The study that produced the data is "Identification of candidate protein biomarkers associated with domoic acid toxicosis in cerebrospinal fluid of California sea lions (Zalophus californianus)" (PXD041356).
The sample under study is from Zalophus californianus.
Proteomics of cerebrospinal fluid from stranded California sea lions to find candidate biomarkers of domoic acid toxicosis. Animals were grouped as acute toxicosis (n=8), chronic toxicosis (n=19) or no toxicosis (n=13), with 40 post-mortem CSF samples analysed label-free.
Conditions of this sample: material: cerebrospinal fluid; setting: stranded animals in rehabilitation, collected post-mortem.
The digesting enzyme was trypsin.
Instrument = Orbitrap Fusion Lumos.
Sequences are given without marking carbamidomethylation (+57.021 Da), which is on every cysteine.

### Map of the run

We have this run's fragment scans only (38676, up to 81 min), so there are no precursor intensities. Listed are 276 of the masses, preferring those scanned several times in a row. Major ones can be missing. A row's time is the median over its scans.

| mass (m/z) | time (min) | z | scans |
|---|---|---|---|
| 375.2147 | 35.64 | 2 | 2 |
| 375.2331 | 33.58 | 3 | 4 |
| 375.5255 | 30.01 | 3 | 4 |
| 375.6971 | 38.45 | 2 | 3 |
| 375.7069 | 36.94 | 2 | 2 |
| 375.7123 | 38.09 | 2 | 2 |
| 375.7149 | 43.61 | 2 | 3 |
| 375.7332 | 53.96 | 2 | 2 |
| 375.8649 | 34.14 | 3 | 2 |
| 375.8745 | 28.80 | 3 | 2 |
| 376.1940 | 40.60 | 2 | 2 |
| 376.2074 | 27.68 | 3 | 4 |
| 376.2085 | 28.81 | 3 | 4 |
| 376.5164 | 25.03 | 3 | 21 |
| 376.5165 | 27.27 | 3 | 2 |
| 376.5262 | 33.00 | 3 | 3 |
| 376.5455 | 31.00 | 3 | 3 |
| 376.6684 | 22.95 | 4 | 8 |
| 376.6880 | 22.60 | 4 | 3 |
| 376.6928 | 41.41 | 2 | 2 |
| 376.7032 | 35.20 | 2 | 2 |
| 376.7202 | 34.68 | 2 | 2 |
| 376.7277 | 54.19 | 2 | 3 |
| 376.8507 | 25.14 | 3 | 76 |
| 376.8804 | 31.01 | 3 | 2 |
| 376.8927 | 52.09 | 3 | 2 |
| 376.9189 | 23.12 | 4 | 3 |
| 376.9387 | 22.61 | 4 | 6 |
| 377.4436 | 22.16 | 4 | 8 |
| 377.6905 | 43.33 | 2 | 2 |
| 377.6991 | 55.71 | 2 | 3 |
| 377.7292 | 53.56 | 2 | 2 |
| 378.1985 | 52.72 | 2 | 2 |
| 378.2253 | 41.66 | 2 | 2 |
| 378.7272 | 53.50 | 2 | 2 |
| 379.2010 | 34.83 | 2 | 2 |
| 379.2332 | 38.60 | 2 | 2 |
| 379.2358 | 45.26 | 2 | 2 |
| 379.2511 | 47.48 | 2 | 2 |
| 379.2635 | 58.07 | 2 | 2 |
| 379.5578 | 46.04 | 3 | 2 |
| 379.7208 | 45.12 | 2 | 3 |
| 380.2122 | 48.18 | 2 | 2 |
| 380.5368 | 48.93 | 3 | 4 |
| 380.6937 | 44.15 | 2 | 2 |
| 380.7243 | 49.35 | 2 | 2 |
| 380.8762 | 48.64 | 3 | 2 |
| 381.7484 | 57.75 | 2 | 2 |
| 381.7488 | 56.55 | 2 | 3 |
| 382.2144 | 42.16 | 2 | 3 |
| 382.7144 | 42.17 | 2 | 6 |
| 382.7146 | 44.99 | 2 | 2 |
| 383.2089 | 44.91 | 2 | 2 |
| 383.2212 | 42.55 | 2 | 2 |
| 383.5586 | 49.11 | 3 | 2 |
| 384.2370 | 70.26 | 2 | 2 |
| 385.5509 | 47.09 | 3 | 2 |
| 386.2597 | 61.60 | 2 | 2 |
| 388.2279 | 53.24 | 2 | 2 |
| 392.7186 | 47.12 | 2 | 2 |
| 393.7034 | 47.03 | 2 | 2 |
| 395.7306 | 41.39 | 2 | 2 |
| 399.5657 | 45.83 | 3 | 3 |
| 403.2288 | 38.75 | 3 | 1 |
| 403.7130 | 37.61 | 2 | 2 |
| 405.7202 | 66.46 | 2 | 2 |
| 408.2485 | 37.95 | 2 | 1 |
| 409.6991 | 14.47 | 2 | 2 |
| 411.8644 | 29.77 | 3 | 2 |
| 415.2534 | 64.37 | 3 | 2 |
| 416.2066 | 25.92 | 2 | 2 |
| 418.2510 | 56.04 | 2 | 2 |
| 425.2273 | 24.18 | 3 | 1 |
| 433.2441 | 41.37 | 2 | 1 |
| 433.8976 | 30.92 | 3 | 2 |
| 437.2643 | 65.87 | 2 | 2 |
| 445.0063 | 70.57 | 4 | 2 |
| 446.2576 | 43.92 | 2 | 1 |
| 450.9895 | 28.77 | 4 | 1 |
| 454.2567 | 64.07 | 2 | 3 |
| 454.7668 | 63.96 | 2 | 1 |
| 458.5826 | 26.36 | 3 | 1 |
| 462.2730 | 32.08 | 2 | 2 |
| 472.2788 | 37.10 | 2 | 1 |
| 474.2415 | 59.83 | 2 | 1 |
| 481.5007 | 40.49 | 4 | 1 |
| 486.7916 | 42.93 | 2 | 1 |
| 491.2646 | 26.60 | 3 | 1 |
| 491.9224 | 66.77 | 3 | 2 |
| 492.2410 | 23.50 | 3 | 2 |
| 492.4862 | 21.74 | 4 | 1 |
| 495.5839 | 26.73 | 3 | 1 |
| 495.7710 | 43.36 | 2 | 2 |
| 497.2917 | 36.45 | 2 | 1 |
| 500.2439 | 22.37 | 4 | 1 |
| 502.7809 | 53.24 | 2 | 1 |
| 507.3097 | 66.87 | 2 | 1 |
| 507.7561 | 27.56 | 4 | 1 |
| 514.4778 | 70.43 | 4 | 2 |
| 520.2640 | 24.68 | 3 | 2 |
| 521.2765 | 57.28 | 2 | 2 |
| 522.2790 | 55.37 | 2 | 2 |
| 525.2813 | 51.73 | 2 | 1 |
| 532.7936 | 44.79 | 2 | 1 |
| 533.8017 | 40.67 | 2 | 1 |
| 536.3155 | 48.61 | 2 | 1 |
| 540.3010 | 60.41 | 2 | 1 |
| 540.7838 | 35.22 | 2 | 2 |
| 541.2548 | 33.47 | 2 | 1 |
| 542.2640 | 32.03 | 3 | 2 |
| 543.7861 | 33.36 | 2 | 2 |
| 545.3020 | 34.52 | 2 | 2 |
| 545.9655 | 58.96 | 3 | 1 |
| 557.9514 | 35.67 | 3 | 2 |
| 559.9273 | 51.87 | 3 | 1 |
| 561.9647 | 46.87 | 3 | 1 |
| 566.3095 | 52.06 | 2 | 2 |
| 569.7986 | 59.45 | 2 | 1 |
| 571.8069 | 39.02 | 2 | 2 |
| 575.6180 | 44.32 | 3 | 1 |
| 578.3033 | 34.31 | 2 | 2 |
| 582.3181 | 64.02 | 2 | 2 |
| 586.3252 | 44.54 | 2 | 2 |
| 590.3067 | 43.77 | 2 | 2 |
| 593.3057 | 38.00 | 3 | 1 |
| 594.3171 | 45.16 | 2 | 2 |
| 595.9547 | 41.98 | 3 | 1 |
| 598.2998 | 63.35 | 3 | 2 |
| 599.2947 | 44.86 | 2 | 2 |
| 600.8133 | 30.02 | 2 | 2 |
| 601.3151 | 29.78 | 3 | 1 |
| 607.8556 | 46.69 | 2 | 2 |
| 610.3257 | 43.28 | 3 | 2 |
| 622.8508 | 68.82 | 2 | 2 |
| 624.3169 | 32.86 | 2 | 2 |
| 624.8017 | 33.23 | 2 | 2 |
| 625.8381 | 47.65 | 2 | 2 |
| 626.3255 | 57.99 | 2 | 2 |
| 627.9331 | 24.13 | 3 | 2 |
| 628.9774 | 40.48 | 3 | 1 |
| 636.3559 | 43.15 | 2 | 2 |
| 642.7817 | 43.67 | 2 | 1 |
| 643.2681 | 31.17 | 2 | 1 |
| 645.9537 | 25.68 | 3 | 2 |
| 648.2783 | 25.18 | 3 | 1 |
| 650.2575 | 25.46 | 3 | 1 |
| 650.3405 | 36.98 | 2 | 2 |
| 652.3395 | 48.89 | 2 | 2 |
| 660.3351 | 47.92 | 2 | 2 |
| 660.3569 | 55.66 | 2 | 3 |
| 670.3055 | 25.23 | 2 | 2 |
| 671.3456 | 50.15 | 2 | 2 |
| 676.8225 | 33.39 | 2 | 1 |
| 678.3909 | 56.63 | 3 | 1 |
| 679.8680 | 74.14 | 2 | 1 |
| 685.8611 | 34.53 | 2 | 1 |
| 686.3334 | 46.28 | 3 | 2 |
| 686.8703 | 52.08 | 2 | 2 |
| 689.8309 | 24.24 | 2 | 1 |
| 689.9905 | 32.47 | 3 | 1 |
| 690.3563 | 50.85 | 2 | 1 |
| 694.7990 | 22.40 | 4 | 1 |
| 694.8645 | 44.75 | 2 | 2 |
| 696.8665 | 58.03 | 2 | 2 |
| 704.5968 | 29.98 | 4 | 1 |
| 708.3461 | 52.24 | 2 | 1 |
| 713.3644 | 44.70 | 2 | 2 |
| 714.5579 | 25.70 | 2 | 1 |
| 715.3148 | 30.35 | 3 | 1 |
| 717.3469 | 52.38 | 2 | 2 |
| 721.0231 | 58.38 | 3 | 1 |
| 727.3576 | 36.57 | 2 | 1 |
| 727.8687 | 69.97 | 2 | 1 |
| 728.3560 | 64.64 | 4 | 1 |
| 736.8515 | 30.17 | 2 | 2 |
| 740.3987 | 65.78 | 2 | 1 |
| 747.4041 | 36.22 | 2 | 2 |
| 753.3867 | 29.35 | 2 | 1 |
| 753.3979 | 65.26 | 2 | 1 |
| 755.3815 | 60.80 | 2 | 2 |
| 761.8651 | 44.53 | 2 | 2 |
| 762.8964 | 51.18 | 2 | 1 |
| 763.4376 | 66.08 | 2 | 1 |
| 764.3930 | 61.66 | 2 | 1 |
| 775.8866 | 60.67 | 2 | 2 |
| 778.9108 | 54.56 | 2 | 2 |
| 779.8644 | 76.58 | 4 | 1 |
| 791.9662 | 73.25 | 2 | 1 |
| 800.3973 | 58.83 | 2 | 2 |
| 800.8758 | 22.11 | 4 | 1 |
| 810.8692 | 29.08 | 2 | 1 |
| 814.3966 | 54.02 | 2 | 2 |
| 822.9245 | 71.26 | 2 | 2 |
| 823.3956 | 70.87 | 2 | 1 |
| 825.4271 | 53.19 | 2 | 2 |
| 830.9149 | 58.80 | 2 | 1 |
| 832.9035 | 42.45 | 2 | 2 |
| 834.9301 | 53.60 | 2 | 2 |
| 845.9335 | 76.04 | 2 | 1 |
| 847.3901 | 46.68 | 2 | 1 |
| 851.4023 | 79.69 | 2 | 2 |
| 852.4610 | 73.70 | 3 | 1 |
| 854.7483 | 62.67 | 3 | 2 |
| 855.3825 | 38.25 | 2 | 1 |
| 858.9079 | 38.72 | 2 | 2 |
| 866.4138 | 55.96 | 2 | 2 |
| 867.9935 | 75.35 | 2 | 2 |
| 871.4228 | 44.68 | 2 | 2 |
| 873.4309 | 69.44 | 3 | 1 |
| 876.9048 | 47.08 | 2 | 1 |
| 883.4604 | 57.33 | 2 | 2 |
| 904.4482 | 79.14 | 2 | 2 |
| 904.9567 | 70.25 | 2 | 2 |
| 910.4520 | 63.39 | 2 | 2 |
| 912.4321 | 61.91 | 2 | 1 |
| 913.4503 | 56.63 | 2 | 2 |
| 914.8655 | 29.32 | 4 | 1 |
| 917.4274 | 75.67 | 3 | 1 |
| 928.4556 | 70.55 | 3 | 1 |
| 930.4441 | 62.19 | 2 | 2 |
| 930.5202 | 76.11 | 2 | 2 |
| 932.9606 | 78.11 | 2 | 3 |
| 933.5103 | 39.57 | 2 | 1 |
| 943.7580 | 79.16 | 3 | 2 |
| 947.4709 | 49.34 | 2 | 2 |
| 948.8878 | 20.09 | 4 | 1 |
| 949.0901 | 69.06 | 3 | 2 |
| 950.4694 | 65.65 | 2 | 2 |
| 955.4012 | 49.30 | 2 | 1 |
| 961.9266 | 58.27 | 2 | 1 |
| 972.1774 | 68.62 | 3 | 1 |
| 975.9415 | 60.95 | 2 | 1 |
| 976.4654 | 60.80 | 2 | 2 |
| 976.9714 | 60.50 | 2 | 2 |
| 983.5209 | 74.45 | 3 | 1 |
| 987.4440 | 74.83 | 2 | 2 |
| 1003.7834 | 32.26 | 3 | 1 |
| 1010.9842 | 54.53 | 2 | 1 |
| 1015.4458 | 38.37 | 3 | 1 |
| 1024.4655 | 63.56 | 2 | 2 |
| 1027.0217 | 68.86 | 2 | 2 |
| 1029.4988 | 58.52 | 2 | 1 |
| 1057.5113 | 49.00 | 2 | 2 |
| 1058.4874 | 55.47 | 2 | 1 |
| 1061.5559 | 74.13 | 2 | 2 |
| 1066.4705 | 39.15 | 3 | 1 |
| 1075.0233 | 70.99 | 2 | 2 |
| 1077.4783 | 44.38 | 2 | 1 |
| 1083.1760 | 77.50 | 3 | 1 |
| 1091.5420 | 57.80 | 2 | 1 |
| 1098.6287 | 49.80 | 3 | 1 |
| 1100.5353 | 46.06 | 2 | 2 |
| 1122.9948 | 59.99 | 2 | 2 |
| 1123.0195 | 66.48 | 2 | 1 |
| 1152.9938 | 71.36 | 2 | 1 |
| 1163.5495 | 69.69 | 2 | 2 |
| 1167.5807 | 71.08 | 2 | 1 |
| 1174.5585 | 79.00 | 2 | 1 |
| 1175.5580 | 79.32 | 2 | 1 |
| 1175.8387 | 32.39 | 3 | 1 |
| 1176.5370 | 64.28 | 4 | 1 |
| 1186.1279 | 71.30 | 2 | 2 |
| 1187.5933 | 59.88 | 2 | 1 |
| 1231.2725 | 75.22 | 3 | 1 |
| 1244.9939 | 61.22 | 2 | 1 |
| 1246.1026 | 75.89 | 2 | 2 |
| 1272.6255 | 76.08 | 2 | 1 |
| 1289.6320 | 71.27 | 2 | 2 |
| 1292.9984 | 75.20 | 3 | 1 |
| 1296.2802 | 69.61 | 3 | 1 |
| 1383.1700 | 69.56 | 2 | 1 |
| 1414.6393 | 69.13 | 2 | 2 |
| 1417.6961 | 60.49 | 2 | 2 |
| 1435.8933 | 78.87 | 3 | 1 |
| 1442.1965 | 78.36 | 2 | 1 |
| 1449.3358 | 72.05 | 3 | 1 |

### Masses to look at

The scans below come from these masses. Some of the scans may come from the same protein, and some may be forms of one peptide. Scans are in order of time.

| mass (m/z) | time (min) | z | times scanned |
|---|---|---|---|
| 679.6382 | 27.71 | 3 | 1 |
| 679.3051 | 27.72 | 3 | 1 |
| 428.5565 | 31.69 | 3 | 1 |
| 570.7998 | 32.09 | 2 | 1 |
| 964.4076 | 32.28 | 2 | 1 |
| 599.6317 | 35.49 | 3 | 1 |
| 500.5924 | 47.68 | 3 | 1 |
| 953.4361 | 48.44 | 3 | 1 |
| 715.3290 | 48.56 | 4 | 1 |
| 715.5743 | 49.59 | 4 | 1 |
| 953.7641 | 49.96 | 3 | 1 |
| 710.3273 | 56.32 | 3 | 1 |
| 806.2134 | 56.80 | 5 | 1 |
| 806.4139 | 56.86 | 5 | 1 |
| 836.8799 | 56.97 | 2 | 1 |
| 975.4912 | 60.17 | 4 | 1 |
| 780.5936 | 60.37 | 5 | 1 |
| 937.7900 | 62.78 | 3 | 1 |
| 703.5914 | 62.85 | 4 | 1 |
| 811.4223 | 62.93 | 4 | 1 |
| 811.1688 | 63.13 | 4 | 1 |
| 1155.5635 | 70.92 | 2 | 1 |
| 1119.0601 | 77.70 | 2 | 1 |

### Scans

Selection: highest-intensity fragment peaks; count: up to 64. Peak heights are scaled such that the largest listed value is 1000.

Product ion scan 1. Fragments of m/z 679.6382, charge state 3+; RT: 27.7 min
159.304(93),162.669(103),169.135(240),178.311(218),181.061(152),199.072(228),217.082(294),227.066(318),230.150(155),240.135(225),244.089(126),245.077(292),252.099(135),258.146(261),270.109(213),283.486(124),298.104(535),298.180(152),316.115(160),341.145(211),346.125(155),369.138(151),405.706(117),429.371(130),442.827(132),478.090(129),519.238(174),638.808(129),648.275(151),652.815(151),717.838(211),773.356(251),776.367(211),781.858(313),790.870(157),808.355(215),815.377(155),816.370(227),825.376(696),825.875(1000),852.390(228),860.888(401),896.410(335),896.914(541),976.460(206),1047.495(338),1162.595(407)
Peak assignments:
519.238 → y(4)
648.275 → y(5) +E
776.367 → y(6) +K
976.460 → y(8) +AE
1047.495 → y(9) +A
652.815 → y(11)++ +EK
781.858 → y(13)++ +EE
825.376 → y(14)++ +S
860.888 → y(15)++ +A
896.410 → y(16)++ +A
245.077 → b(2) +ED
316.115 → b(3) +A
816.370 → b(15)++
258.146 → y(2)-H2O
773.356 → y(13)-NH3++
852.390 → y(15)-NH3++
227.066 → b(2)-H2O
298.104 → b(3)-H2O
369.138 → b(4)-H2O
217.082 → a(2)
244.089 → int EN
346.125 → int SEE
825.875 → y(14)++ M+1
896.914 → y(16)++ M+1
Peptide call: EDAASEEEKAAEKENEEK as its M+1 isotope (firm, 99%)
Source protein: Hypoxia up-regulated protein 1 (HYOU1, A0A6J2BYW2)

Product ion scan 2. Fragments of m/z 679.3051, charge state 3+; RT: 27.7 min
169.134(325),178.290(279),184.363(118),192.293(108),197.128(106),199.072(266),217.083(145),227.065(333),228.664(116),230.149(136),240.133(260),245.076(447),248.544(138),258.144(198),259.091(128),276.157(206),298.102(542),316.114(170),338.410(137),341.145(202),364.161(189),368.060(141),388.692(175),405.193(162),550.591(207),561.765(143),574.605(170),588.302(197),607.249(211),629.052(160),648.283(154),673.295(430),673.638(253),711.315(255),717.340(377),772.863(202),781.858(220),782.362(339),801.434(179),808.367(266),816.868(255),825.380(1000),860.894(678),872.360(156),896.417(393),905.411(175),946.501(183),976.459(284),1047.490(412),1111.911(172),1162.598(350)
Peak assignments:
276.157 → y(2) +EK
405.193 → y(3) +E
648.283 → y(5) +EN
388.692 → y(6)++ +K
905.411 → y(7) +E
976.459 → y(8) +A
1047.490 → y(9) +A
588.302 → y(10)++ +K
717.340 → y(12)++ +EE
781.858 → y(13)++ +E
825.380 → y(14)++ +S
860.894 → y(15)++ +A
896.417 → y(16)++ +A
245.076 → b(2) +ED
316.114 → b(3) +A
258.144 → y(2)-H2O
772.863 → y(13)-H2O++
816.868 → y(14)-NH3++
227.065 → b(2)-H2O
298.102 → b(3)-H2O
872.360 → b(16)-NH3++
217.083 → a(2)
673.295 → parent-H2O+++
673.638 → parent-NH3+++
259.091 → int EE
782.362 → y(13)++ M+1
Peptide call: EDAASEEEKAAEKENEEK (firm, 99%)
Source protein: Hypoxia up-regulated protein 1 (HYOU1, A0A6J2BYW2)

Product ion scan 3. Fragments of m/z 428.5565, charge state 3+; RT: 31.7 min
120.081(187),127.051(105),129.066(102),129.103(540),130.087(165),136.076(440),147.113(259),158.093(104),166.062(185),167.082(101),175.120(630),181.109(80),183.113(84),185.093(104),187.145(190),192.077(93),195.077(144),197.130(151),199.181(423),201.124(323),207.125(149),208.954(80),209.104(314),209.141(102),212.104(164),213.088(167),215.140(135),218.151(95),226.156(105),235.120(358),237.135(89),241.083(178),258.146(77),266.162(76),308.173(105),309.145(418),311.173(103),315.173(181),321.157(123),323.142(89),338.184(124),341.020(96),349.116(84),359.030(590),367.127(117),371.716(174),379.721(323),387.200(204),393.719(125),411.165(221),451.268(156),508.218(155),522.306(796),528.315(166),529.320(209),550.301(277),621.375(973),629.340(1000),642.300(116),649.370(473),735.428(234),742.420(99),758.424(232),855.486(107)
Peak assignments:
175.120 → y(1) +R
338.184 → y(2) +Y
451.268 → y(3) +L
522.306 → y(4) +A
621.375 → y(5) +V
379.721 → y(6)++ +H
855.486 → y(7) +P
158.093 → y(1)-NH3
321.157 → y(2)-NH3
241.083 → b(2)-NH3
411.165 → b(4)-H2O
508.218 → b(5)-H2O
323.142 → b(6)-H2O++
308.173 → int HVA
136.076 → imm Y
Peptide call: QEGNPHVALYR (firm, 99%)
Source protein: Hypoxia up-regulated protein 1 (HYOU1, A0A6J2BYW2)

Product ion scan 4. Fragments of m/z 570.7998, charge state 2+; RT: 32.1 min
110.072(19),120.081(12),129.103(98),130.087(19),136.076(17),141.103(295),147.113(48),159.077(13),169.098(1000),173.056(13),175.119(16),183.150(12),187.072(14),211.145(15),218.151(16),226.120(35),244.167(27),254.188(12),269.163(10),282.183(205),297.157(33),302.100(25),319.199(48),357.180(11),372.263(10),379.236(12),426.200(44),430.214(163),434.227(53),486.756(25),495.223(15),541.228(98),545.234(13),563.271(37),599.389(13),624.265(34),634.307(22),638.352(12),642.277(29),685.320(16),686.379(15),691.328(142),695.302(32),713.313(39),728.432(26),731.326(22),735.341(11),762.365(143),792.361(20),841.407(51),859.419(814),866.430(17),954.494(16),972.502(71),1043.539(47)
Peak assignments:
147.113 → y(1) +K
218.151 → y(2) +A
319.199 → y(3) +T
434.227 → y(4) +D
563.271 → y(5) +E
634.307 → y(6) +A
691.328 → y(7) +G
762.365 → y(8) +A
859.419 → y(9) +P
430.214 → y(9)++
972.502 → y(10) +L
486.756 → y(10)++
1043.539 → y(11) +A
169.098 → b(2) +PA
282.183 → b(3) +L
379.236 → b(4) +P
129.103 → y(1)-H2O
130.087 → y(1)-NH3
841.407 → y(9)-H2O
954.494 → y(10)-H2O
141.103 → a(2)
254.188 → a(3)
183.150 → int LP-CO
211.145 → int LP
226.120 → int PAG
297.157 → int PAGA
426.200 → int PAGAE
541.228 → int PAGAED
Peptide call: PALPAGAEDTAK (firm, 99%)
Source protein: Gelsolin (GSN, A0A6P9FCQ6)

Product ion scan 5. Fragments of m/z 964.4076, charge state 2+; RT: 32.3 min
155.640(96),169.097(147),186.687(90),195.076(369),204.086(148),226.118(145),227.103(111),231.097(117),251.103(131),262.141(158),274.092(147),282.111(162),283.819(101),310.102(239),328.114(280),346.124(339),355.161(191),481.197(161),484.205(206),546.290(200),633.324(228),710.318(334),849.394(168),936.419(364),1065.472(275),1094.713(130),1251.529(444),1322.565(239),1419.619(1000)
Peak assignments:
262.141 → y(2) +DK
546.290 → y(5) +GQV
633.324 → y(6) +S
849.394 → y(8) +SE
936.419 → y(9) +S
1065.472 → y(10) +E
1251.529 → y(12) +GE
1322.565 → y(13) +A
1419.619 → y(14) +P
710.318 → y(14)++
231.097 → b(2) +ET
346.124 → b(3) +D
328.114 → b(3)-H2O
169.097 → int PA
226.118 → int PAG
355.161 → int PAGE
484.205 → int PAGEE
Peptide call: ETDYPAGEESSESGQVDK (firm, 99%)
Source protein: C-Jun-amino-terminal kinase-interacting protein 4 (SPAG9, A0A6J2FQ01)

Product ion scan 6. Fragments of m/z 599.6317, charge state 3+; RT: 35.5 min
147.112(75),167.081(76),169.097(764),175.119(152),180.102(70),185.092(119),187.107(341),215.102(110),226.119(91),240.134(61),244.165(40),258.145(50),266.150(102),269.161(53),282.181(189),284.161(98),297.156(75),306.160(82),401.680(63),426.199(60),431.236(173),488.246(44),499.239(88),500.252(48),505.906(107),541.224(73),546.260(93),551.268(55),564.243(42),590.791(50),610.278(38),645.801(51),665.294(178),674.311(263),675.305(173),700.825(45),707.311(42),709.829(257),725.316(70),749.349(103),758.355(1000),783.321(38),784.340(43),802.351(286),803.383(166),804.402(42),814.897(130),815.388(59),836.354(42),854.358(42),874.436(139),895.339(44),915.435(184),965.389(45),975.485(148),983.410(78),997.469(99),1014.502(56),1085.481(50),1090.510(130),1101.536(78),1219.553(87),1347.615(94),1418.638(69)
Compared with scan 4, this peptide measures about 656.29 Da heavier. Recurring here: that scan's b(2) and b(3). Moved by the same mass: that scan's y(2) to 874.436 (y(8) here), y(3) to 975.485 (y(9) here), y(4) to 1090.510 (y(10) here), y(5) to 1219.553 (y(11) here), y(7) to 1347.615 (y(13) here).
Peak assignments:
175.119 → y(1) +R
431.236 → y(4) +AAN
546.260 → y(5) +D
675.305 → y(6) +E
874.436 → y(8) +AK
975.485 → y(9) +T
488.246 → y(9)++
1090.510 → y(10) +D
1219.553 → y(11) +E
610.278 → y(11)++
645.801 → y(12)++ +A
1347.615 → y(13) +G
674.311 → y(13)++
1418.638 → y(14) +A
709.829 → y(14)++
758.355 → y(15)++ +P
505.906 → y(15)+++
814.897 → y(16)++ +L
169.097 → b(2) +PA
282.181 → b(3) +L
700.825 → y(14)-H2O++
749.349 → y(15)-H2O++
226.119 → int PAG
240.134 → int KE-H2O
258.145 → int KE
297.156 → int PAGA
426.199 → int PAGAE
541.224 → int PAGAED
Peptide call: PALPAGAEDTAKEDAANR (firm, 99%)
Source protein: Gelsolin (GSN, A0A6P9FCQ6)

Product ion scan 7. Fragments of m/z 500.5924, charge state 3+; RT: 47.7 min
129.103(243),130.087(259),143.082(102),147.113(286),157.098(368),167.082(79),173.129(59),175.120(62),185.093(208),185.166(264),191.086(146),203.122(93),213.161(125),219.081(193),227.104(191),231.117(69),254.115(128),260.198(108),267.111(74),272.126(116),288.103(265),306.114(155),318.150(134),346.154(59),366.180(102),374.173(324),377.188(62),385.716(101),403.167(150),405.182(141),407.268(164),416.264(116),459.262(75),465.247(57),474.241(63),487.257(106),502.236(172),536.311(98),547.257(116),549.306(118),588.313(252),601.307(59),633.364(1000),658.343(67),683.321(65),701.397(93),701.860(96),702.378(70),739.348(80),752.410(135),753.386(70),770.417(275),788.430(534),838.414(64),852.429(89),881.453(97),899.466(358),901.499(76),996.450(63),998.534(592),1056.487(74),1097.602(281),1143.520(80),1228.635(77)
Peak assignments:
147.113 → y(1) +K
260.198 → y(2) +L
407.268 → y(3) +F
536.311 → y(4) +E
633.364 → y(5) +P
770.417 → y(6) +H
385.716 → y(6)++
899.466 → y(7) +E
998.534 → y(8) +V
1097.602 → y(9) +V
549.306 → y(9)++
658.343 → y(11)++ +SM
701.860 → y(12)++ +S
185.093 → b(2) +PS
272.126 → b(3) +S
403.167 → b(4) +M
502.236 → b(5) +V
601.307 → b(6) +V
547.257 → b(10)++
129.103 → y(1)-H2O
130.087 → y(1)-NH3
752.410 → y(6)-H2O
881.453 → y(7)-H2O
167.082 → b(2)-H2O
254.115 → b(3)-H2O
157.098 → a(2)
474.241 → a(5)
191.086 → int SM-CO
203.122 → int MV-CO
219.081 → int SM
227.104 → int PE
231.117 → int MV
267.111 → int EH
288.103 → int SSM-H2O
306.114 → int SSM
318.150 → int SMV
366.180 → int VEH
374.173 → int PEF
405.182 → int SSMV
465.247 → int VVEH
487.257 → int PEFL
Peptide call: PSSMVVEHPEFLK (firm, 99%)
Source protein: Gelsolin (GSN, A0A6P9FCQ6)

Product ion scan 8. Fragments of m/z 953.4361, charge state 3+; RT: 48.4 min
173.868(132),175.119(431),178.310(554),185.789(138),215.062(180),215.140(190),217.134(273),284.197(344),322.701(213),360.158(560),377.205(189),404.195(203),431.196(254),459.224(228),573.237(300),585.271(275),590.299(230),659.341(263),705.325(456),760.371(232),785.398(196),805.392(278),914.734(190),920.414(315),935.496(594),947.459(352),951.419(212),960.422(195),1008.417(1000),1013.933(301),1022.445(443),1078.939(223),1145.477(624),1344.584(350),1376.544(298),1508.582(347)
Peak assignments:
590.299 → y(6)
705.325 → y(7) +D
1008.417 → y(10) +GMD
1145.477 → y(11) +H
573.237 → y(11)++
1344.584 → y(13) +AQ
1022.445 → y(20)++
920.414 → y(27)+++
459.224 → b(4)
1013.933 → y(20)-NH3++
360.158 → int PFD
431.196 → int PFDA
Peptide call: VPFDAATLHTSTAMAAQHGMDDNGSGQK (good, 90%)
Source protein: Gelsolin (GSN, A0A6P9FCQ6)

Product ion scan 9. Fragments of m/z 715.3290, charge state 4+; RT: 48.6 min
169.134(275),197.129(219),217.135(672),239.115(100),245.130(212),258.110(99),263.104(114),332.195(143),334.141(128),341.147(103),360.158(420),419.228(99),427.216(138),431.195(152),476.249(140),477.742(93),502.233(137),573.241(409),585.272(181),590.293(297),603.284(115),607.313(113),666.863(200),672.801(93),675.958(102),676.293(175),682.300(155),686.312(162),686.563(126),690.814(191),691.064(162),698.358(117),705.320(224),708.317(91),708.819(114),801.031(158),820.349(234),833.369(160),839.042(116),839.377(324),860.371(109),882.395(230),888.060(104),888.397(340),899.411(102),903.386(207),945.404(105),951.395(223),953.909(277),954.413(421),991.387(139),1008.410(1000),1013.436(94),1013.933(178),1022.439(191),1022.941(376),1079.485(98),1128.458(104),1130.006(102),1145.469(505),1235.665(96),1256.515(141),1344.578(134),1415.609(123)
Same neutral mass as scan 8, at another charge and at about the same time. The peaks in common include that scan's y(6), y(7), y(10), y(11), y(11)++, y(13) and y(20)++.
Peak assignments:
332.195 → y(3) +GQK
419.228 → y(4) +S
476.249 → y(5) +G
590.293 → y(6) +N
705.320 → y(7) +D
820.349 → y(8) +D
951.395 → y(9) +M
1008.410 → y(10) +G
1145.469 → y(11) +H
573.241 → y(11)++
1344.578 → y(13) +AQ
1415.609 → y(14) +A
903.386 → y(18)++
953.909 → y(19)++ +T
1022.439 → y(20)++ +H
839.042 → y(25)+++
888.060 → y(26)+++ +F
197.129 → b(2) +VP
991.387 → y(10)-NH3
1256.515 → y(12)-NH3
945.404 → y(19)-NH3++
1013.436 → y(20)-H2O++
1013.933 → y(20)-NH3++
169.134 → a(2)
217.135 → int PF-CO
239.115 → int HT
245.130 → int PF
258.110 → int DAA
263.104 → int FD
334.141 → int FDA
360.158 → int PFD
431.195 → int PFDA
502.233 → int PFDAA
603.284 → int PFDAAT
839.377 → y(25)+++ M+1
954.413 → y(19)++ M+1
1022.941 → y(20)++ M+1
Peptide call: VPFDAATLHTSTAMAAQHGMDDNGSGQK (firm, 99%)
Source protein: Gelsolin (GSN, A0A6P9FCQ6)

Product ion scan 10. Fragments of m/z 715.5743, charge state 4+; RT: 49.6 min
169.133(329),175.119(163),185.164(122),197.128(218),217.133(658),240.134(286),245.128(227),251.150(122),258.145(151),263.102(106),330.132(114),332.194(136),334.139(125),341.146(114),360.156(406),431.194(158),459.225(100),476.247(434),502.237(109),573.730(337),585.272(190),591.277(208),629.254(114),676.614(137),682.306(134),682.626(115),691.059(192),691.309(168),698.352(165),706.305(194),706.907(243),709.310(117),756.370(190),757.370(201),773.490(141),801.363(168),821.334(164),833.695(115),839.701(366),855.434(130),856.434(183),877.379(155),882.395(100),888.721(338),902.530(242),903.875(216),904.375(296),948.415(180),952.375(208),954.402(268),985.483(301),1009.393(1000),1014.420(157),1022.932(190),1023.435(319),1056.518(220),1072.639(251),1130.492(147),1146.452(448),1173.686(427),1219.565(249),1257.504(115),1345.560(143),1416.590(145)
Against scan 9, this peptide measures about 0.98 Da heavier. Shared peaks include scan 9's b(2), y(3) and y(5). Moved by the same mass: that scan's y(6) to 591.277, y(7) to 706.305, y(8) to 821.334, y(9) to 952.375, y(10) to 1009.393.
Peak assignments:
332.194 → y(3) +GQK
476.247 → y(5) +GS
591.277 → y(6) +N[+0.9840]
706.305 → y(7) +D
821.334 → y(8) +D
952.375 → y(9) +M
1009.393 → y(10) +G
1146.452 → y(11) +H
573.730 → y(11)++
1345.560 → y(13) +AQ
1416.590 → y(14) +A
903.875 → y(18)++
954.402 → y(19)++ +T
1022.932 → y(20)++ +H
197.128 → b(2) +VP
459.225 → b(4) +FD
258.145 → y(2)-NH3
1257.504 → y(12)-NH3
629.254 → y(12)-NH3++
1014.420 → y(20)-NH3++
169.133 → a(2)
334.139 → int FDA
360.156 → int PFD
431.194 → int PFDA
904.375 → y(18)++ M+1
1023.435 → y(20)++ M+1
Peptide call: VPFDAATLHTSTAMAAQHGMDDN[+0.9840]GSGQK (firm, 99%)
Source protein: Gelsolin (GSN, A0A6P9FCQ6)

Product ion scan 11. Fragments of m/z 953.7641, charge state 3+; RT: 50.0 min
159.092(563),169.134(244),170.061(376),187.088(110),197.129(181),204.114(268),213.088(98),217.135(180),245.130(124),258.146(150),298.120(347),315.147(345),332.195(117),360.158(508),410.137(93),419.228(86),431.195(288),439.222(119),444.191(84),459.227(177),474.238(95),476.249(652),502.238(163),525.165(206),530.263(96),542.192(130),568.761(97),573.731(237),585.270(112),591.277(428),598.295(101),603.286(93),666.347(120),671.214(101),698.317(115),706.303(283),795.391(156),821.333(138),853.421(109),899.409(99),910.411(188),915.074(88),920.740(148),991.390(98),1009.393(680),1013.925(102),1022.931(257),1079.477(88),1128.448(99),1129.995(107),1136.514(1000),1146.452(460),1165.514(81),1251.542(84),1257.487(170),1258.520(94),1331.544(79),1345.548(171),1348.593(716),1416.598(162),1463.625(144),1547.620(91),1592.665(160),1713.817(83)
The same neutral mass as scan 10, in a different charge state and at about the same time. The peaks in common include scan 10's y(7), y(8), y(10), y(11), y(11)++, y(13), y(14) and y(20)++.
Peak assignments:
332.195 → y(3) +GQK
419.228 → y(4) +S
476.249 → y(5) +G
591.277 → y(6) +N[+0.9840]
706.303 → y(7) +D
821.333 → y(8) +D
1009.393 → y(10) +GM
1146.452 → y(11) +H
573.731 → y(11)++
1345.548 → y(13) +AQ
1416.598 → y(14) +A
1547.620 → y(15) +M
1022.931 → y(20)++
1079.477 → y(21)++ +L
1129.995 → y(22)++ +T
1165.514 → y(23)++ +A
920.740 → y(27)+++
197.129 → b(2) +VP
459.227 → b(4) +FD
530.263 → b(5) +A
1713.817 → b(17)
258.146 → y(2)-NH3
991.390 → y(10)-H2O
1128.448 → y(11)-H2O
1257.487 → y(12)-NH3
1013.925 → y(20)-H2O++
1348.593 → b(27)-NH3++
169.134 → a(2)
217.135 → int PF-CO
245.130 → int PF
360.158 → int PFD
431.195 → int PFDA
Peptide call: VPFDAATLHTSTAMAAQHGMDDN[+0.9840]GSGQK (firm, 99%)
Source protein: Gelsolin (GSN, A0A6P9FCQ6)

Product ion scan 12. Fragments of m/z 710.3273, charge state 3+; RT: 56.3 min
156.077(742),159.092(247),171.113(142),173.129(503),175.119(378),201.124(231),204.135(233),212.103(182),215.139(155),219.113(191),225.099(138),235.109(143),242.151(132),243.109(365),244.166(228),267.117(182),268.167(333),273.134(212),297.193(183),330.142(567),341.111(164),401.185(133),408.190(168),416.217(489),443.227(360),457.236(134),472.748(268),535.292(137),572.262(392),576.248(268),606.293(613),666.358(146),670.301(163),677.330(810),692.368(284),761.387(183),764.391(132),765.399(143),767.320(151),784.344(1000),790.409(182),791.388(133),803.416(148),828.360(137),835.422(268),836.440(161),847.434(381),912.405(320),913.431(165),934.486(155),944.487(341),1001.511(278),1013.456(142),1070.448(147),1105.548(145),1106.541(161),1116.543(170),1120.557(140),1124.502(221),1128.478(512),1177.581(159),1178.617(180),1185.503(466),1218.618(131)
Peak assignments:
156.077 → y(1) +H
243.109 → y(2) +S
330.142 → y(3) +S
443.227 → y(4) +L
606.293 → y(5) +Y
677.330 → y(6) +A
790.409 → y(7) +L
847.434 → y(8) +G
944.487 → y(9) +P
472.748 → y(9)++
1001.511 → y(10) +G
1116.543 → y(11) +D
457.236 → b(3) +NWR
572.262 → b(4) +D
784.344 → b(6) +PD
912.405 → b(7) +Q
1013.456 → b(8) +T
1128.478 → b(9) +D
1185.503 → b(10) +G
670.301 → b(12)++ +PG
225.099 → y(2)-H2O
828.360 → y(16)-NH3++
767.320 → b(6)-NH3
273.134 → a(2)
171.113 → int GL
173.129 → int LS-CO
201.124 → int LS
212.103 → int GPG
235.109 → int AY
242.151 → int GLA
268.167 → int PGL
159.092 → imm W
Peptide call: NWRDPDQTDGPGLAYLSSH (firm, 99%)
Source protein: Gelsolin (GSN, A0A6P9FCQ6)

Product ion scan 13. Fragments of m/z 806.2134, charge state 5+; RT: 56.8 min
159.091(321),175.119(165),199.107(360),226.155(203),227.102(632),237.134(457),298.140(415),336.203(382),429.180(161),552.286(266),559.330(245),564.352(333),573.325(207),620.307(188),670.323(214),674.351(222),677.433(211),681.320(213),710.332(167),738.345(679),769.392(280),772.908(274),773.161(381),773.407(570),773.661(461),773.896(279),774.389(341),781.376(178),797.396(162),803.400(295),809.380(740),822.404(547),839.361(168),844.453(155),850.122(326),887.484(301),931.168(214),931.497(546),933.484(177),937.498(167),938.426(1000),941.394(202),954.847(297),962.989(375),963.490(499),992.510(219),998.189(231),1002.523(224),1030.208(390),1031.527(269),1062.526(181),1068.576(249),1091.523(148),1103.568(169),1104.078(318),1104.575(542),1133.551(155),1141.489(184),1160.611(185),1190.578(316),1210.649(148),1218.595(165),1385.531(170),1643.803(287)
Peak assignments:
559.330 → y(5)
674.351 → y(6) +D
803.400 → y(7) +E
931.497 → y(8) +K
1002.523 → y(9) +A
1103.568 → y(10) +T
1218.595 → y(11) +D
1643.803 → y(16)
822.404 → y(16)++
962.989 → y(19)++ +PAL
1104.078 → y(22)++ +GPK
1160.611 → y(23)++ +L
887.484 → y(26)+++ +LQV
931.168 → y(27)+++ +M
954.847 → y(28)+++ +A
1030.208 → y(30)+++ +PE
237.134 → b(2) +VH
336.203 → b(3) +V
552.286 → b(5) +SE
681.320 → b(6) +E
738.345 → b(7) +G
809.380 → b(8) +A
938.426 → b(9) +E
199.107 → int EP-CO
226.155 → int PK
227.102 → int EP
298.140 → int AEP
429.180 → int PEAM
670.323 → int PEAMLQ
963.490 → y(19)++ M+1
1104.575 → y(22)++ M+1
Peptide call: VHVSEEGAEPEAMLQVLGPKPALPAGAEDTAKEDAANRK as its M+1 isotope (firm, 98%)
Source protein: Gelsolin (GSN, A0A6P9FCQ6)

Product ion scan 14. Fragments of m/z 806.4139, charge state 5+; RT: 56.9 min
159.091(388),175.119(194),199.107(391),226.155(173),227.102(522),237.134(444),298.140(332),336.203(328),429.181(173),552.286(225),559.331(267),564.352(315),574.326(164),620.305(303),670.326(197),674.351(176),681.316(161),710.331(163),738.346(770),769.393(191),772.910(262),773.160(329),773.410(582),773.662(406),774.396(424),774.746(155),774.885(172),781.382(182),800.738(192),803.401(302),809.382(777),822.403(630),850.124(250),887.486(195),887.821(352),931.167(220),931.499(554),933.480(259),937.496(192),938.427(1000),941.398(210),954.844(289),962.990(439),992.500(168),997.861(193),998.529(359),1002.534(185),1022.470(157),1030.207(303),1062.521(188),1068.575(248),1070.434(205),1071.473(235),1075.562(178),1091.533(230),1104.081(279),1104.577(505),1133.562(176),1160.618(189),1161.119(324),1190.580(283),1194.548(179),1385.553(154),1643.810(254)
Peak assignments:
559.331 → y(5)
674.351 → y(6) +D
803.401 → y(7) +E
931.499 → y(8) +K
1002.534 → y(9) +A
1643.810 → y(16)
822.403 → y(16)++
962.990 → y(19)++ +PAL
1075.562 → y(21)++ +PK
1104.081 → y(22)++ +G
1160.618 → y(23)++ +L
887.486 → y(26)+++ +LQV
931.167 → y(27)+++ +M
954.844 → y(28)+++ +A
997.861 → y(29)+++ +E
1030.207 → y(30)+++ +P
237.134 → b(2) +VH
336.203 → b(3) +V
552.286 → b(5) +SE
681.316 → b(6) +E
738.346 → b(7) +G
809.382 → b(8) +A
938.427 → b(9) +E
1091.533 → b(21)-NH3++
781.382 → a(8)
199.107 → int EP-CO
226.155 → int PK
227.102 → int EP
298.140 → int AEP
429.181 → int PEAM
670.326 → int PEAMLQ
887.821 → y(26)+++ M+1
1104.577 → y(22)++ M+1
1161.119 → y(23)++ M+1
Peptide call: VHVSEEGAEPEAMLQVLGPKPALPAGAEDTAKEDAANRK as its M+2 isotope (firm, 98%)
Source protein: Gelsolin (GSN, A0A6P9FCQ6)

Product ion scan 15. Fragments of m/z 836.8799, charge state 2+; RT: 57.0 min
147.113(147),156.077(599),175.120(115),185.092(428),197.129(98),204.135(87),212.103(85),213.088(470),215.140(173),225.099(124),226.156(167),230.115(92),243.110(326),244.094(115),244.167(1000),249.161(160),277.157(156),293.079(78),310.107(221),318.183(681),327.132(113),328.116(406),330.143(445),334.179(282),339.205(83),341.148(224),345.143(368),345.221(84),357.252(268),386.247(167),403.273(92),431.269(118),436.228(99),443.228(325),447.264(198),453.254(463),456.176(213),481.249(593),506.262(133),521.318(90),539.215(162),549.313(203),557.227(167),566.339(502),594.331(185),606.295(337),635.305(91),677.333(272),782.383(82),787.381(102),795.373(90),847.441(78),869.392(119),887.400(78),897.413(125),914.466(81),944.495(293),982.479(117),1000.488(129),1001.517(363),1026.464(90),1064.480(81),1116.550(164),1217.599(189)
Relative to scan 12, the neutral mass is about 456.21 Da lighter. Shared peaks include that scan's y(3), y(4), y(5), y(6), y(8), y(9), y(10) and y(11).
Peak assignments:
156.077 → y(1) +H
243.110 → y(2) +S
330.143 → y(3) +S
443.228 → y(4) +L
606.295 → y(5) +Y
677.333 → y(6) +A
847.441 → y(8) +GL
944.495 → y(9) +P
1001.517 → y(10) +G
1116.550 → y(11) +D
1217.599 → y(12) +T
213.088 → b(2) +DP
328.116 → b(3) +D
456.176 → b(4) +Q
557.227 → b(5) +T
225.099 → y(2)-H2O
310.107 → b(3)-H2O
539.215 → b(5)-H2O
185.092 → a(2)
212.103 → int GPG
327.132 → int DGPG
339.205 → int PGLA
341.148 → int PDQ
345.143 → int DQT
Peptide call: DPDQTDGPGLAYLSSH (firm, 99%)
Source protein: Gelsolin (GSN, A0A6P9FCQ6)

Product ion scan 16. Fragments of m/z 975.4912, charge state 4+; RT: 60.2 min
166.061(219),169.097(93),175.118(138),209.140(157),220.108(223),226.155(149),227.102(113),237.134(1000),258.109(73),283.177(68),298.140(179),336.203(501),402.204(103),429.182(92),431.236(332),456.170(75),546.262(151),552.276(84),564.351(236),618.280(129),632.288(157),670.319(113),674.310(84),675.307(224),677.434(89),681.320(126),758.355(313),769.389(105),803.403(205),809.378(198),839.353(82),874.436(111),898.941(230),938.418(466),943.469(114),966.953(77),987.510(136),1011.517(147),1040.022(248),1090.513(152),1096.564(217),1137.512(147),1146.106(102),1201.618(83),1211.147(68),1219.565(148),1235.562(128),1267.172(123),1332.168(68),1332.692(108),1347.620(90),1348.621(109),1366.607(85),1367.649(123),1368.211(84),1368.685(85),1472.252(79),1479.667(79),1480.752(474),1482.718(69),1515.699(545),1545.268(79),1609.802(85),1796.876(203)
Peak assignments:
175.118 → y(1) +R
431.236 → y(4) +AAN
546.262 → y(5) +D
675.307 → y(6) +E
803.403 → y(7) +K
402.204 → y(7)++
874.436 → y(8) +A
1090.513 → y(10) +DT
1219.565 → y(11) +E
1347.620 → y(13) +GA
674.310 → y(13)++
1515.699 → y(15) +PA
758.355 → y(15)++
1796.876 → y(18) +PAL
898.941 → y(18)++
1011.517 → y(20)++ +PK
1040.022 → y(21)++ +G
1096.564 → y(22)++ +L
1146.106 → y(23)++ +V
1480.752 → y(29)++
987.510 → y(29)+++
1545.268 → y(30)++ +E
237.134 → b(2) +VH
336.203 → b(3) +V
552.276 → b(5) +SE
681.320 → b(6) +E
809.378 → b(8) +GA
938.418 → b(9) +E
1235.562 → b(12) +PEA
618.280 → b(12)++
1366.607 → b(13) +M
1479.667 → b(14) +L
1201.618 → y(24)-NH3++
1472.252 → y(29)-NH3++
1267.172 → b(25)-H2O++
209.140 → a(2)
169.097 → int PA
226.155 → int PK
227.102 → int EP
258.109 → int EGA
283.177 → int GPK
298.140 → int AEP
429.182 → int PEAM
670.319 → int PEAMLQ
1348.621 → y(13) M+1
Peptide call: VHVSEEGAEPEAMLQVLGPKPALPAGAEDTAKEDAANR as its M+1 isotope (good, 90%); else VHVSEEGAEPEAMLQ[+0.9840]VLGPKPALPAGAEDTAKEDAANR (speculative, 10%)
A deamidated peptide is hard to tell from a heavier isotope of the unmodified one.
Source protein: Gelsolin (GSN, A0A6P9FCQ6)

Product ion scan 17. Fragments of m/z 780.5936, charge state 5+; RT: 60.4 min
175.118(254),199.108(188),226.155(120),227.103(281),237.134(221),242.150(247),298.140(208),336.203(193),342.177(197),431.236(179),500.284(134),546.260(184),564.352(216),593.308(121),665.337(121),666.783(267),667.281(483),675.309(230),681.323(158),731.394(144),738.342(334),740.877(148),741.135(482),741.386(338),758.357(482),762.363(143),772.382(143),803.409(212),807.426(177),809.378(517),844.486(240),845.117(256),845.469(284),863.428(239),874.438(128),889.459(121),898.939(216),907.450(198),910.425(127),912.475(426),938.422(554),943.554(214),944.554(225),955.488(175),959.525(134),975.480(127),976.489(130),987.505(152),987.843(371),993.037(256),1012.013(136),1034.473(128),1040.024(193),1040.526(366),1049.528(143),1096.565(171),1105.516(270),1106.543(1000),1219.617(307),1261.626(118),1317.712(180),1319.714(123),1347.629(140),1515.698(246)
Peak assignments:
175.118 → y(1) +R
431.236 → y(4) +AAN
546.260 → y(5) +D
675.309 → y(6) +E
803.409 → y(7) +K
874.438 → y(8) +A
975.480 → y(9) +T
1347.629 → y(13)
1515.698 → y(15) +PA
758.357 → y(15)++
898.939 → y(18)++ +PAL
1040.024 → y(21)++ +GPK
1096.565 → y(22)++ +L
731.394 → y(22)+++
237.134 → b(2) +VH
336.203 → b(3) +V
681.323 → b(6) +SEE
738.342 → b(7) +G
809.378 → b(8) +A
938.422 → b(9) +E
910.425 → a(9)
298.140 → int AEP
976.489 → y(9) M+1
1040.526 → y(21)++ M+1
Peptide call: VHVSEEGAEPEAMLQVLGPKPALPAGAEDTAKEDAANR as its M+1 isotope (good, 95%)
Source protein: Gelsolin (GSN, A0A6P9FCQ6)

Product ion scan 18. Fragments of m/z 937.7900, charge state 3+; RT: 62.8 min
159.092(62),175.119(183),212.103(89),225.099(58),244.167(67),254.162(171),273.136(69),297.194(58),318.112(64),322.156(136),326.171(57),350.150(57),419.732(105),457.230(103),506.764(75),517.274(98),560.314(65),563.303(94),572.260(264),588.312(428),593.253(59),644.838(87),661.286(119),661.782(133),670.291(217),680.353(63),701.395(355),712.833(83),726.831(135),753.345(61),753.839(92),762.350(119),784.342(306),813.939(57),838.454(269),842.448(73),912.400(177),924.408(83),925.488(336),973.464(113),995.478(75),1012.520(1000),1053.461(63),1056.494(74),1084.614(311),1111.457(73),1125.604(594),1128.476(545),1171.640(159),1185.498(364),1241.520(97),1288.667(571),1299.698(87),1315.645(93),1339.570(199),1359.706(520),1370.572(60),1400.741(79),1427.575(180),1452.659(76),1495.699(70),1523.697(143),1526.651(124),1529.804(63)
Compared with scan 12, this peptide measures about 682.39 Da heavier. The peaks in common include scan 12's b(3), b(4), b(6), b(7), b(9), b(10) and b(12)++. Moved by the same mass: scan 12's y(1) to 838.454 (y(7) here), y(2) to 925.488 (y(8) here), y(3) to 1012.520 (y(9) here), y(4) to 1125.604 (y(10) here), y(5) to 1288.667 (y(11) here).
Peak assignments:
175.119 → y(1) +R
517.274 → y(4) +NVE
588.312 → y(5) +A
701.395 → y(6) +I
838.454 → y(7) +H
419.732 → y(7)++
925.488 → y(8) +S
1012.520 → y(9) +S
506.764 → y(9)++
1125.604 → y(10) +L
563.303 → y(10)++
1288.667 → y(11) +Y
644.838 → y(11)++
1359.706 → y(12) +A
680.353 → y(12)++
1529.804 → y(14) +GL
813.939 → y(15)++ +P
842.448 → y(16)++ +G
457.230 → b(3) +NWR
572.260 → b(4) +D
784.342 → b(6) +PD
912.400 → b(7) +Q
1128.476 → b(9) +TD
1185.498 → b(10) +G
593.253 → b(10)++
1339.570 → b(12) +PG
670.291 → b(12)++
1452.659 → b(13) +L
726.831 → b(13)++
1523.697 → b(14) +A
762.350 → b(14)++
1111.457 → b(9)-NH3
661.286 → b(12)-H2O++
661.782 → b(12)-NH3++
753.345 → b(14)-H2O++
753.839 → b(14)-NH3++
273.136 → a(2)
1495.699 → a(14)
212.103 → int GPG
225.099 → int SH
159.092 → imm W
Peptide call: NWRDPDQTDGPGLAYLSSHIANVER (firm, 99%)
Source protein: Gelsolin (GSN, A0A6P9FCQ6)

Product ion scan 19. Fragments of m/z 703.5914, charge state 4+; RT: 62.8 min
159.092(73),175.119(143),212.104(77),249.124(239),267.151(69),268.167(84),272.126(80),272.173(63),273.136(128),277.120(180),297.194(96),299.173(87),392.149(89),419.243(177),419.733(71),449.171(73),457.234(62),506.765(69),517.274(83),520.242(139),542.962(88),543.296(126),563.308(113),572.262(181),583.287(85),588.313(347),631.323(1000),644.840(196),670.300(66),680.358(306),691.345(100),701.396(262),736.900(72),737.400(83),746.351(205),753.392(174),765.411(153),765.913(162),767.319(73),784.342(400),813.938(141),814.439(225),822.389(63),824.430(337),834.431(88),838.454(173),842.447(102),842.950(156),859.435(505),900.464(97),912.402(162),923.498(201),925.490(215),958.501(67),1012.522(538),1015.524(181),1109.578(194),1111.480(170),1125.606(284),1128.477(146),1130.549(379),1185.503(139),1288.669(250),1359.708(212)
The same neutral mass as scan 18, in a different charge state and at about the same time. Recurring here: scan 18's y(10), y(10)++, y(11), y(11)++, y(12), y(12)++, y(15)++ and y(16)++.
Peak assignments:
175.119 → y(1) +R
517.274 → y(4) +NVE
588.313 → y(5) +A
701.396 → y(6) +I
838.454 → y(7) +H
419.733 → y(7)++
925.490 → y(8) +S
1012.522 → y(9) +S
506.765 → y(9)++
1125.606 → y(10) +L
563.308 → y(10)++
1288.669 → y(11) +Y
644.840 → y(11)++
1359.708 → y(12) +A
680.358 → y(12)++
736.900 → y(13)++ +L
765.411 → y(14)++ +G
813.938 → y(15)++ +P
542.962 → y(15)+++
842.447 → y(16)++ +G
457.234 → b(3) +NWR
572.262 → b(4) +D
784.342 → b(6) +PD
912.402 → b(7) +Q
1128.477 → b(9) +TD
1185.503 → b(10) +G
767.319 → b(6)-NH3
273.136 → a(2)
212.104 → int GPG
268.167 → int PGL
299.173 → int IAN
159.092 → imm W
543.296 → y(15)+++ M+1
737.400 → y(13)++ M+1
765.913 → y(14)++ M+1
814.439 → y(15)++ M+1
842.950 → y(16)++ M+1
Peptide call: NWRDPDQTDGPGLAYLSSHIANVER (firm, 99%)
Source protein: Gelsolin (GSN, A0A6P9FCQ6)

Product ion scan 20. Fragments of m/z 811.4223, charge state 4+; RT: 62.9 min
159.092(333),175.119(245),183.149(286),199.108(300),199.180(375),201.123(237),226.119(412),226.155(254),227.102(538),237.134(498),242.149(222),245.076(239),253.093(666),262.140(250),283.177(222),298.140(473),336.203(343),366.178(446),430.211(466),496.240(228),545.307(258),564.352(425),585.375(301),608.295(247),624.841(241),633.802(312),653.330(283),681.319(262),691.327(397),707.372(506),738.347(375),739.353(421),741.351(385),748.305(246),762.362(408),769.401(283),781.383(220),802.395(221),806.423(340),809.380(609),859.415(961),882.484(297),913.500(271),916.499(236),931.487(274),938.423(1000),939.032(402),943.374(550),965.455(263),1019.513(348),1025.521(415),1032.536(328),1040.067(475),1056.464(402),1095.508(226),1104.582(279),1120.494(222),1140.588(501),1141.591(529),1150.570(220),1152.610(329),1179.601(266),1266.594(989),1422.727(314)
Peak assignments:
691.327 → y(7)
762.362 → y(8) +A
859.415 → y(9) +P
430.211 → y(9)++
1140.588 → y(12) +PAL
1152.610 → y(23)++
237.134 → b(2) +VH
336.203 → b(3) +V
681.319 → b(6) +SEE
738.347 → b(7) +G
809.380 → b(8) +A
938.423 → b(9) +E
201.123 → y(2)-NH3
1025.521 → y(11)-H2O
781.383 → a(8)
226.119 → int PAG
283.177 → int GPK
298.140 → int AEP
739.353 → b(7) M+1
1141.591 → y(12) M+1
Peptide call: VHVSEEGAEPEAMLQVLGPKPALPAGAEDTAK as its M+1 isotope (tentative, 55%); else VHVSEEGAEPEAMLQ[+0.9840]VLGPKPALPAGAEDTAK (speculative, 35%)
A deamidated peptide is hard to tell from a heavier isotope of the unmodified one.
Source protein: Gelsolin (GSN, A0A6P9FCQ6)

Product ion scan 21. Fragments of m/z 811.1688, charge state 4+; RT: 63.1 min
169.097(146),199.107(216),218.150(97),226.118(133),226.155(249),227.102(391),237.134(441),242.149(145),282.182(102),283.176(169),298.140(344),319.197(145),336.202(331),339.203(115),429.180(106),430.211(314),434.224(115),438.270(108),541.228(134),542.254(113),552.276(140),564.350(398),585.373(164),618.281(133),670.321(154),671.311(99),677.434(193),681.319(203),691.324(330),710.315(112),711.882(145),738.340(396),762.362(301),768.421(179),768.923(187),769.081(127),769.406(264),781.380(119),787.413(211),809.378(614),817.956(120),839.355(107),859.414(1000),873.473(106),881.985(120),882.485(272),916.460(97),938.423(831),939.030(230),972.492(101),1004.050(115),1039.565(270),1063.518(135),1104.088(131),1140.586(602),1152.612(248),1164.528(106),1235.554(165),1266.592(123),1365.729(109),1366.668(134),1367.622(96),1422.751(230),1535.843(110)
Relative to scan 4, the neutral mass is about 2101.06 Da heavier. Recurring here: scan 4's y(2), y(3), y(4), y(7), y(8), y(9), y(9)++ and y(10).
Peak assignments:
218.150 → y(2) +AK
319.197 → y(3) +T
434.224 → y(4) +D
691.324 → y(7) +GAE
762.362 → y(8) +A
859.414 → y(9) +P
430.211 → y(9)++
972.492 → y(10) +L
1140.586 → y(12) +PA
1365.729 → y(14) +PK
1422.751 → y(15) +G
711.882 → y(15)++
1535.843 → y(16) +L
768.421 → y(16)++
817.956 → y(17)++ +V
881.985 → y(18)++ +Q
1004.050 → y(20)++ +ML
1039.565 → y(21)++ +A
1104.088 → y(22)++ +E
1152.612 → y(23)++ +P
237.134 → b(2) +VH
336.202 → b(3) +V
552.276 → b(5) +SE
681.319 → b(6) +E
738.340 → b(7) +G
809.378 → b(8) +A
938.423 → b(9) +E
1235.554 → b(12) +PEA
618.281 → b(12)++
873.473 → y(18)-NH3++
781.380 → a(8)
169.097 → int PA
199.107 → int EP-CO
226.118 → int PAG
226.155 → int PK
227.102 → int EP
242.149 → int LQ
282.182 → int PAL
283.176 → int GPK
298.140 → int AEP
339.203 → int LPAG
429.180 → int PEAM
541.228 → int PAGAED
670.321 → int PEAMLQ
768.923 → y(16)++ M+1
Peptide call: VHVSEEGAEPEAMLQVLGPKPALPAGAEDTAK (firm, 99%)
Source protein: Gelsolin (GSN, A0A6P9FCQ6)

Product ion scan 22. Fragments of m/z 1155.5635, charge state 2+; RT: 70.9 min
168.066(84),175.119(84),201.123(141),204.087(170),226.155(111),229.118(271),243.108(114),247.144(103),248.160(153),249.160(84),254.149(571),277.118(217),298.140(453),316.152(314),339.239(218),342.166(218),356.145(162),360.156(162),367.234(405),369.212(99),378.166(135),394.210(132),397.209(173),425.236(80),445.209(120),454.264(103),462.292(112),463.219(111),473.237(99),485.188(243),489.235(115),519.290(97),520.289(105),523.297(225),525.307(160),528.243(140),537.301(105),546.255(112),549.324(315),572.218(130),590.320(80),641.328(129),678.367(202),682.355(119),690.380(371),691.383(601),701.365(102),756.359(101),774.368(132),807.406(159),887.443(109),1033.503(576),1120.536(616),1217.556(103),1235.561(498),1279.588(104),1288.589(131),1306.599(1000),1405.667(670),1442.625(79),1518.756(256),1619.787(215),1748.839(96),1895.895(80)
Peak assignments:
248.160 → y(2) +TK
462.292 → y(4) +TL
549.324 → y(5) +S
678.367 → y(6) +E
807.406 → y(7) +E
1033.503 → y(9) +PE
1120.536 → y(10) +S
1235.561 → y(11) +D
1306.599 → y(12) +A
1405.667 → y(13) +V
1518.756 → y(14) +L
1619.787 → y(15) +T
1748.839 → y(16) +E
1895.895 → y(17) +F
229.118 → b(2) +VE
316.152 → b(3) +S
1217.556 → y(11)-H2O
1288.589 → y(12)-H2O
298.140 → b(3)-H2O
397.209 → b(4)-H2O
774.368 → b(7)-H2O
887.443 → b(8)-H2O
201.123 → a(2)
247.144 → int VF
277.118 → int FE
356.145 → int PEE
360.156 → int FET-H2O
378.166 → int FET
463.219 → int ESVF
485.188 → int PEEE
572.218 → int PEEES
Peptide call: VESVFETLVADSPEEESTLTK (good, 90%)
Source protein: Hypoxia up-regulated protein 1 (HYOU1, A0A6J2BYW2)

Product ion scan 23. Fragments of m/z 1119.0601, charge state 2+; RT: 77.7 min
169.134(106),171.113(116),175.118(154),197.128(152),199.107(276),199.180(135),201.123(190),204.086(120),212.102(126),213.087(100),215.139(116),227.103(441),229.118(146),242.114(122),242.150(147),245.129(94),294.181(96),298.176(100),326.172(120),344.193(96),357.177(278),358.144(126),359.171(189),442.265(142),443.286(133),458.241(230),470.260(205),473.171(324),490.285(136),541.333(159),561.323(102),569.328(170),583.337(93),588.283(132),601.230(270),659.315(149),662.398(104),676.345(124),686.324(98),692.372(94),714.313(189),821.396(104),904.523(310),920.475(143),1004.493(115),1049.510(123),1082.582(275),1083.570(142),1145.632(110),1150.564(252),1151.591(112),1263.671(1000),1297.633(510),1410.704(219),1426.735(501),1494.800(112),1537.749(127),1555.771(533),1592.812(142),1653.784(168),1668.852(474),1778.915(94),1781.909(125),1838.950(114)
Peak assignments:
490.285 → y(4)
561.323 → y(5) +A
692.372 → y(6) +M
821.396 → y(7) +E
920.475 → y(8) +V
1049.510 → y(9) +E
1150.564 → y(10) +T
1297.633 → y(11) +F
1410.704 → y(12) +I
1653.784 → y(14) +DQ
199.180 → a(2)
Peptide call: LIPEMDQIFTEVEMATLEK (firm, 99%)
Source protein: Hypoxia up-regulated protein 1 (HYOU1, A0A6J2BYW2)

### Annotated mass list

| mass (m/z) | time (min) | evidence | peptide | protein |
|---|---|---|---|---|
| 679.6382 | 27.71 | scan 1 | EDAASEEEKAAEKENEEK as its M+1 isotope | HYOU1 |
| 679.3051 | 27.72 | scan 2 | EDAASEEEKAAEKENEEK | HYOU1 |
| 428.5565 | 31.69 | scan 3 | QEGNPHVALYR | HYOU1 |
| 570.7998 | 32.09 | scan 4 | PALPAGAEDTAK | GSN |
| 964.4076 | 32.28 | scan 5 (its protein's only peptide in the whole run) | ETDYPAGEESSESGQVDK | SPAG9 (rests on one peptide) |
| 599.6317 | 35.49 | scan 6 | PALPAGAEDTAKEDAANR | GSN |
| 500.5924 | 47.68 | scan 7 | PSSMVVEHPEFLK | GSN |
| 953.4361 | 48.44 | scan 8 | VPFDAATLHTSTAMAAQHGMDDNGSGQK | GSN |
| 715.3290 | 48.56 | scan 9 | VPFDAATLHTSTAMAAQHGMDDNGSGQK | GSN |
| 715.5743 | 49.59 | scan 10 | VPFDAATLHTSTAMAAQHGMDDN[+0.9840]GSGQK | GSN |
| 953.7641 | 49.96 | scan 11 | VPFDAATLHTSTAMAAQHGMDDN[+0.9840]GSGQK | GSN |
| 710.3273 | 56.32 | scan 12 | NWRDPDQTDGPGLAYLSSH | GSN |
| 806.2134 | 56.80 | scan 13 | VHVSEEGAEPEAMLQVLGPKPALPAGAEDTAKEDAANRK as its M+1 isotope | GSN |
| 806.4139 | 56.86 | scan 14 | VHVSEEGAEPEAMLQVLGPKPALPAGAEDTAKEDAANRK as its M+2 isotope | GSN |
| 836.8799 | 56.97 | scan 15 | DPDQTDGPGLAYLSSH | GSN |
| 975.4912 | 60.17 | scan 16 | VHVSEEGAEPEAMLQVLGPKPALPAGAEDTAKEDAANR as its M+1 isotope | GSN |
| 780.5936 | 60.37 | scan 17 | VHVSEEGAEPEAMLQVLGPKPALPAGAEDTAKEDAANR as its M+1 isotope | GSN |
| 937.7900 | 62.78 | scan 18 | NWRDPDQTDGPGLAYLSSHIANVER | GSN |
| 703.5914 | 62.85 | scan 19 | NWRDPDQTDGPGLAYLSSHIANVER | GSN |
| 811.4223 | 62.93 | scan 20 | VHVSEEGAEPEAMLQVLGPKPALPAGAEDTAK as its M+1 isotope (uncertain) | GSN |
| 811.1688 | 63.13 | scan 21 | VHVSEEGAEPEAMLQVLGPKPALPAGAEDTAK | GSN |
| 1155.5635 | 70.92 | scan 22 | VESVFETLVADSPEEESTLTK | HYOU1 |
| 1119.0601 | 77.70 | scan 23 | LIPEMDQIFTEVEMATLEK | HYOU1 |

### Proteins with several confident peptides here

- Scans 1, 2, 3, 22 and 23: 4 peptides of Hypoxia up-regulated protein 1 (HYOU1, A0A6J2BYW2). These scans cover residues 107-117, 556-576, 643-660 and 841-859 of its 997 residues.
- Scans 4, 6, 7, 8, 9, 10, 11, 12, 13, 14, 15, 16, 17, 18, 19, 20 and 21: 10 peptides of Gelsolin (GSN, A0A6P9FCQ6). These scans cover residues 44-56, 253-291 and 390-442 of its 777 residues.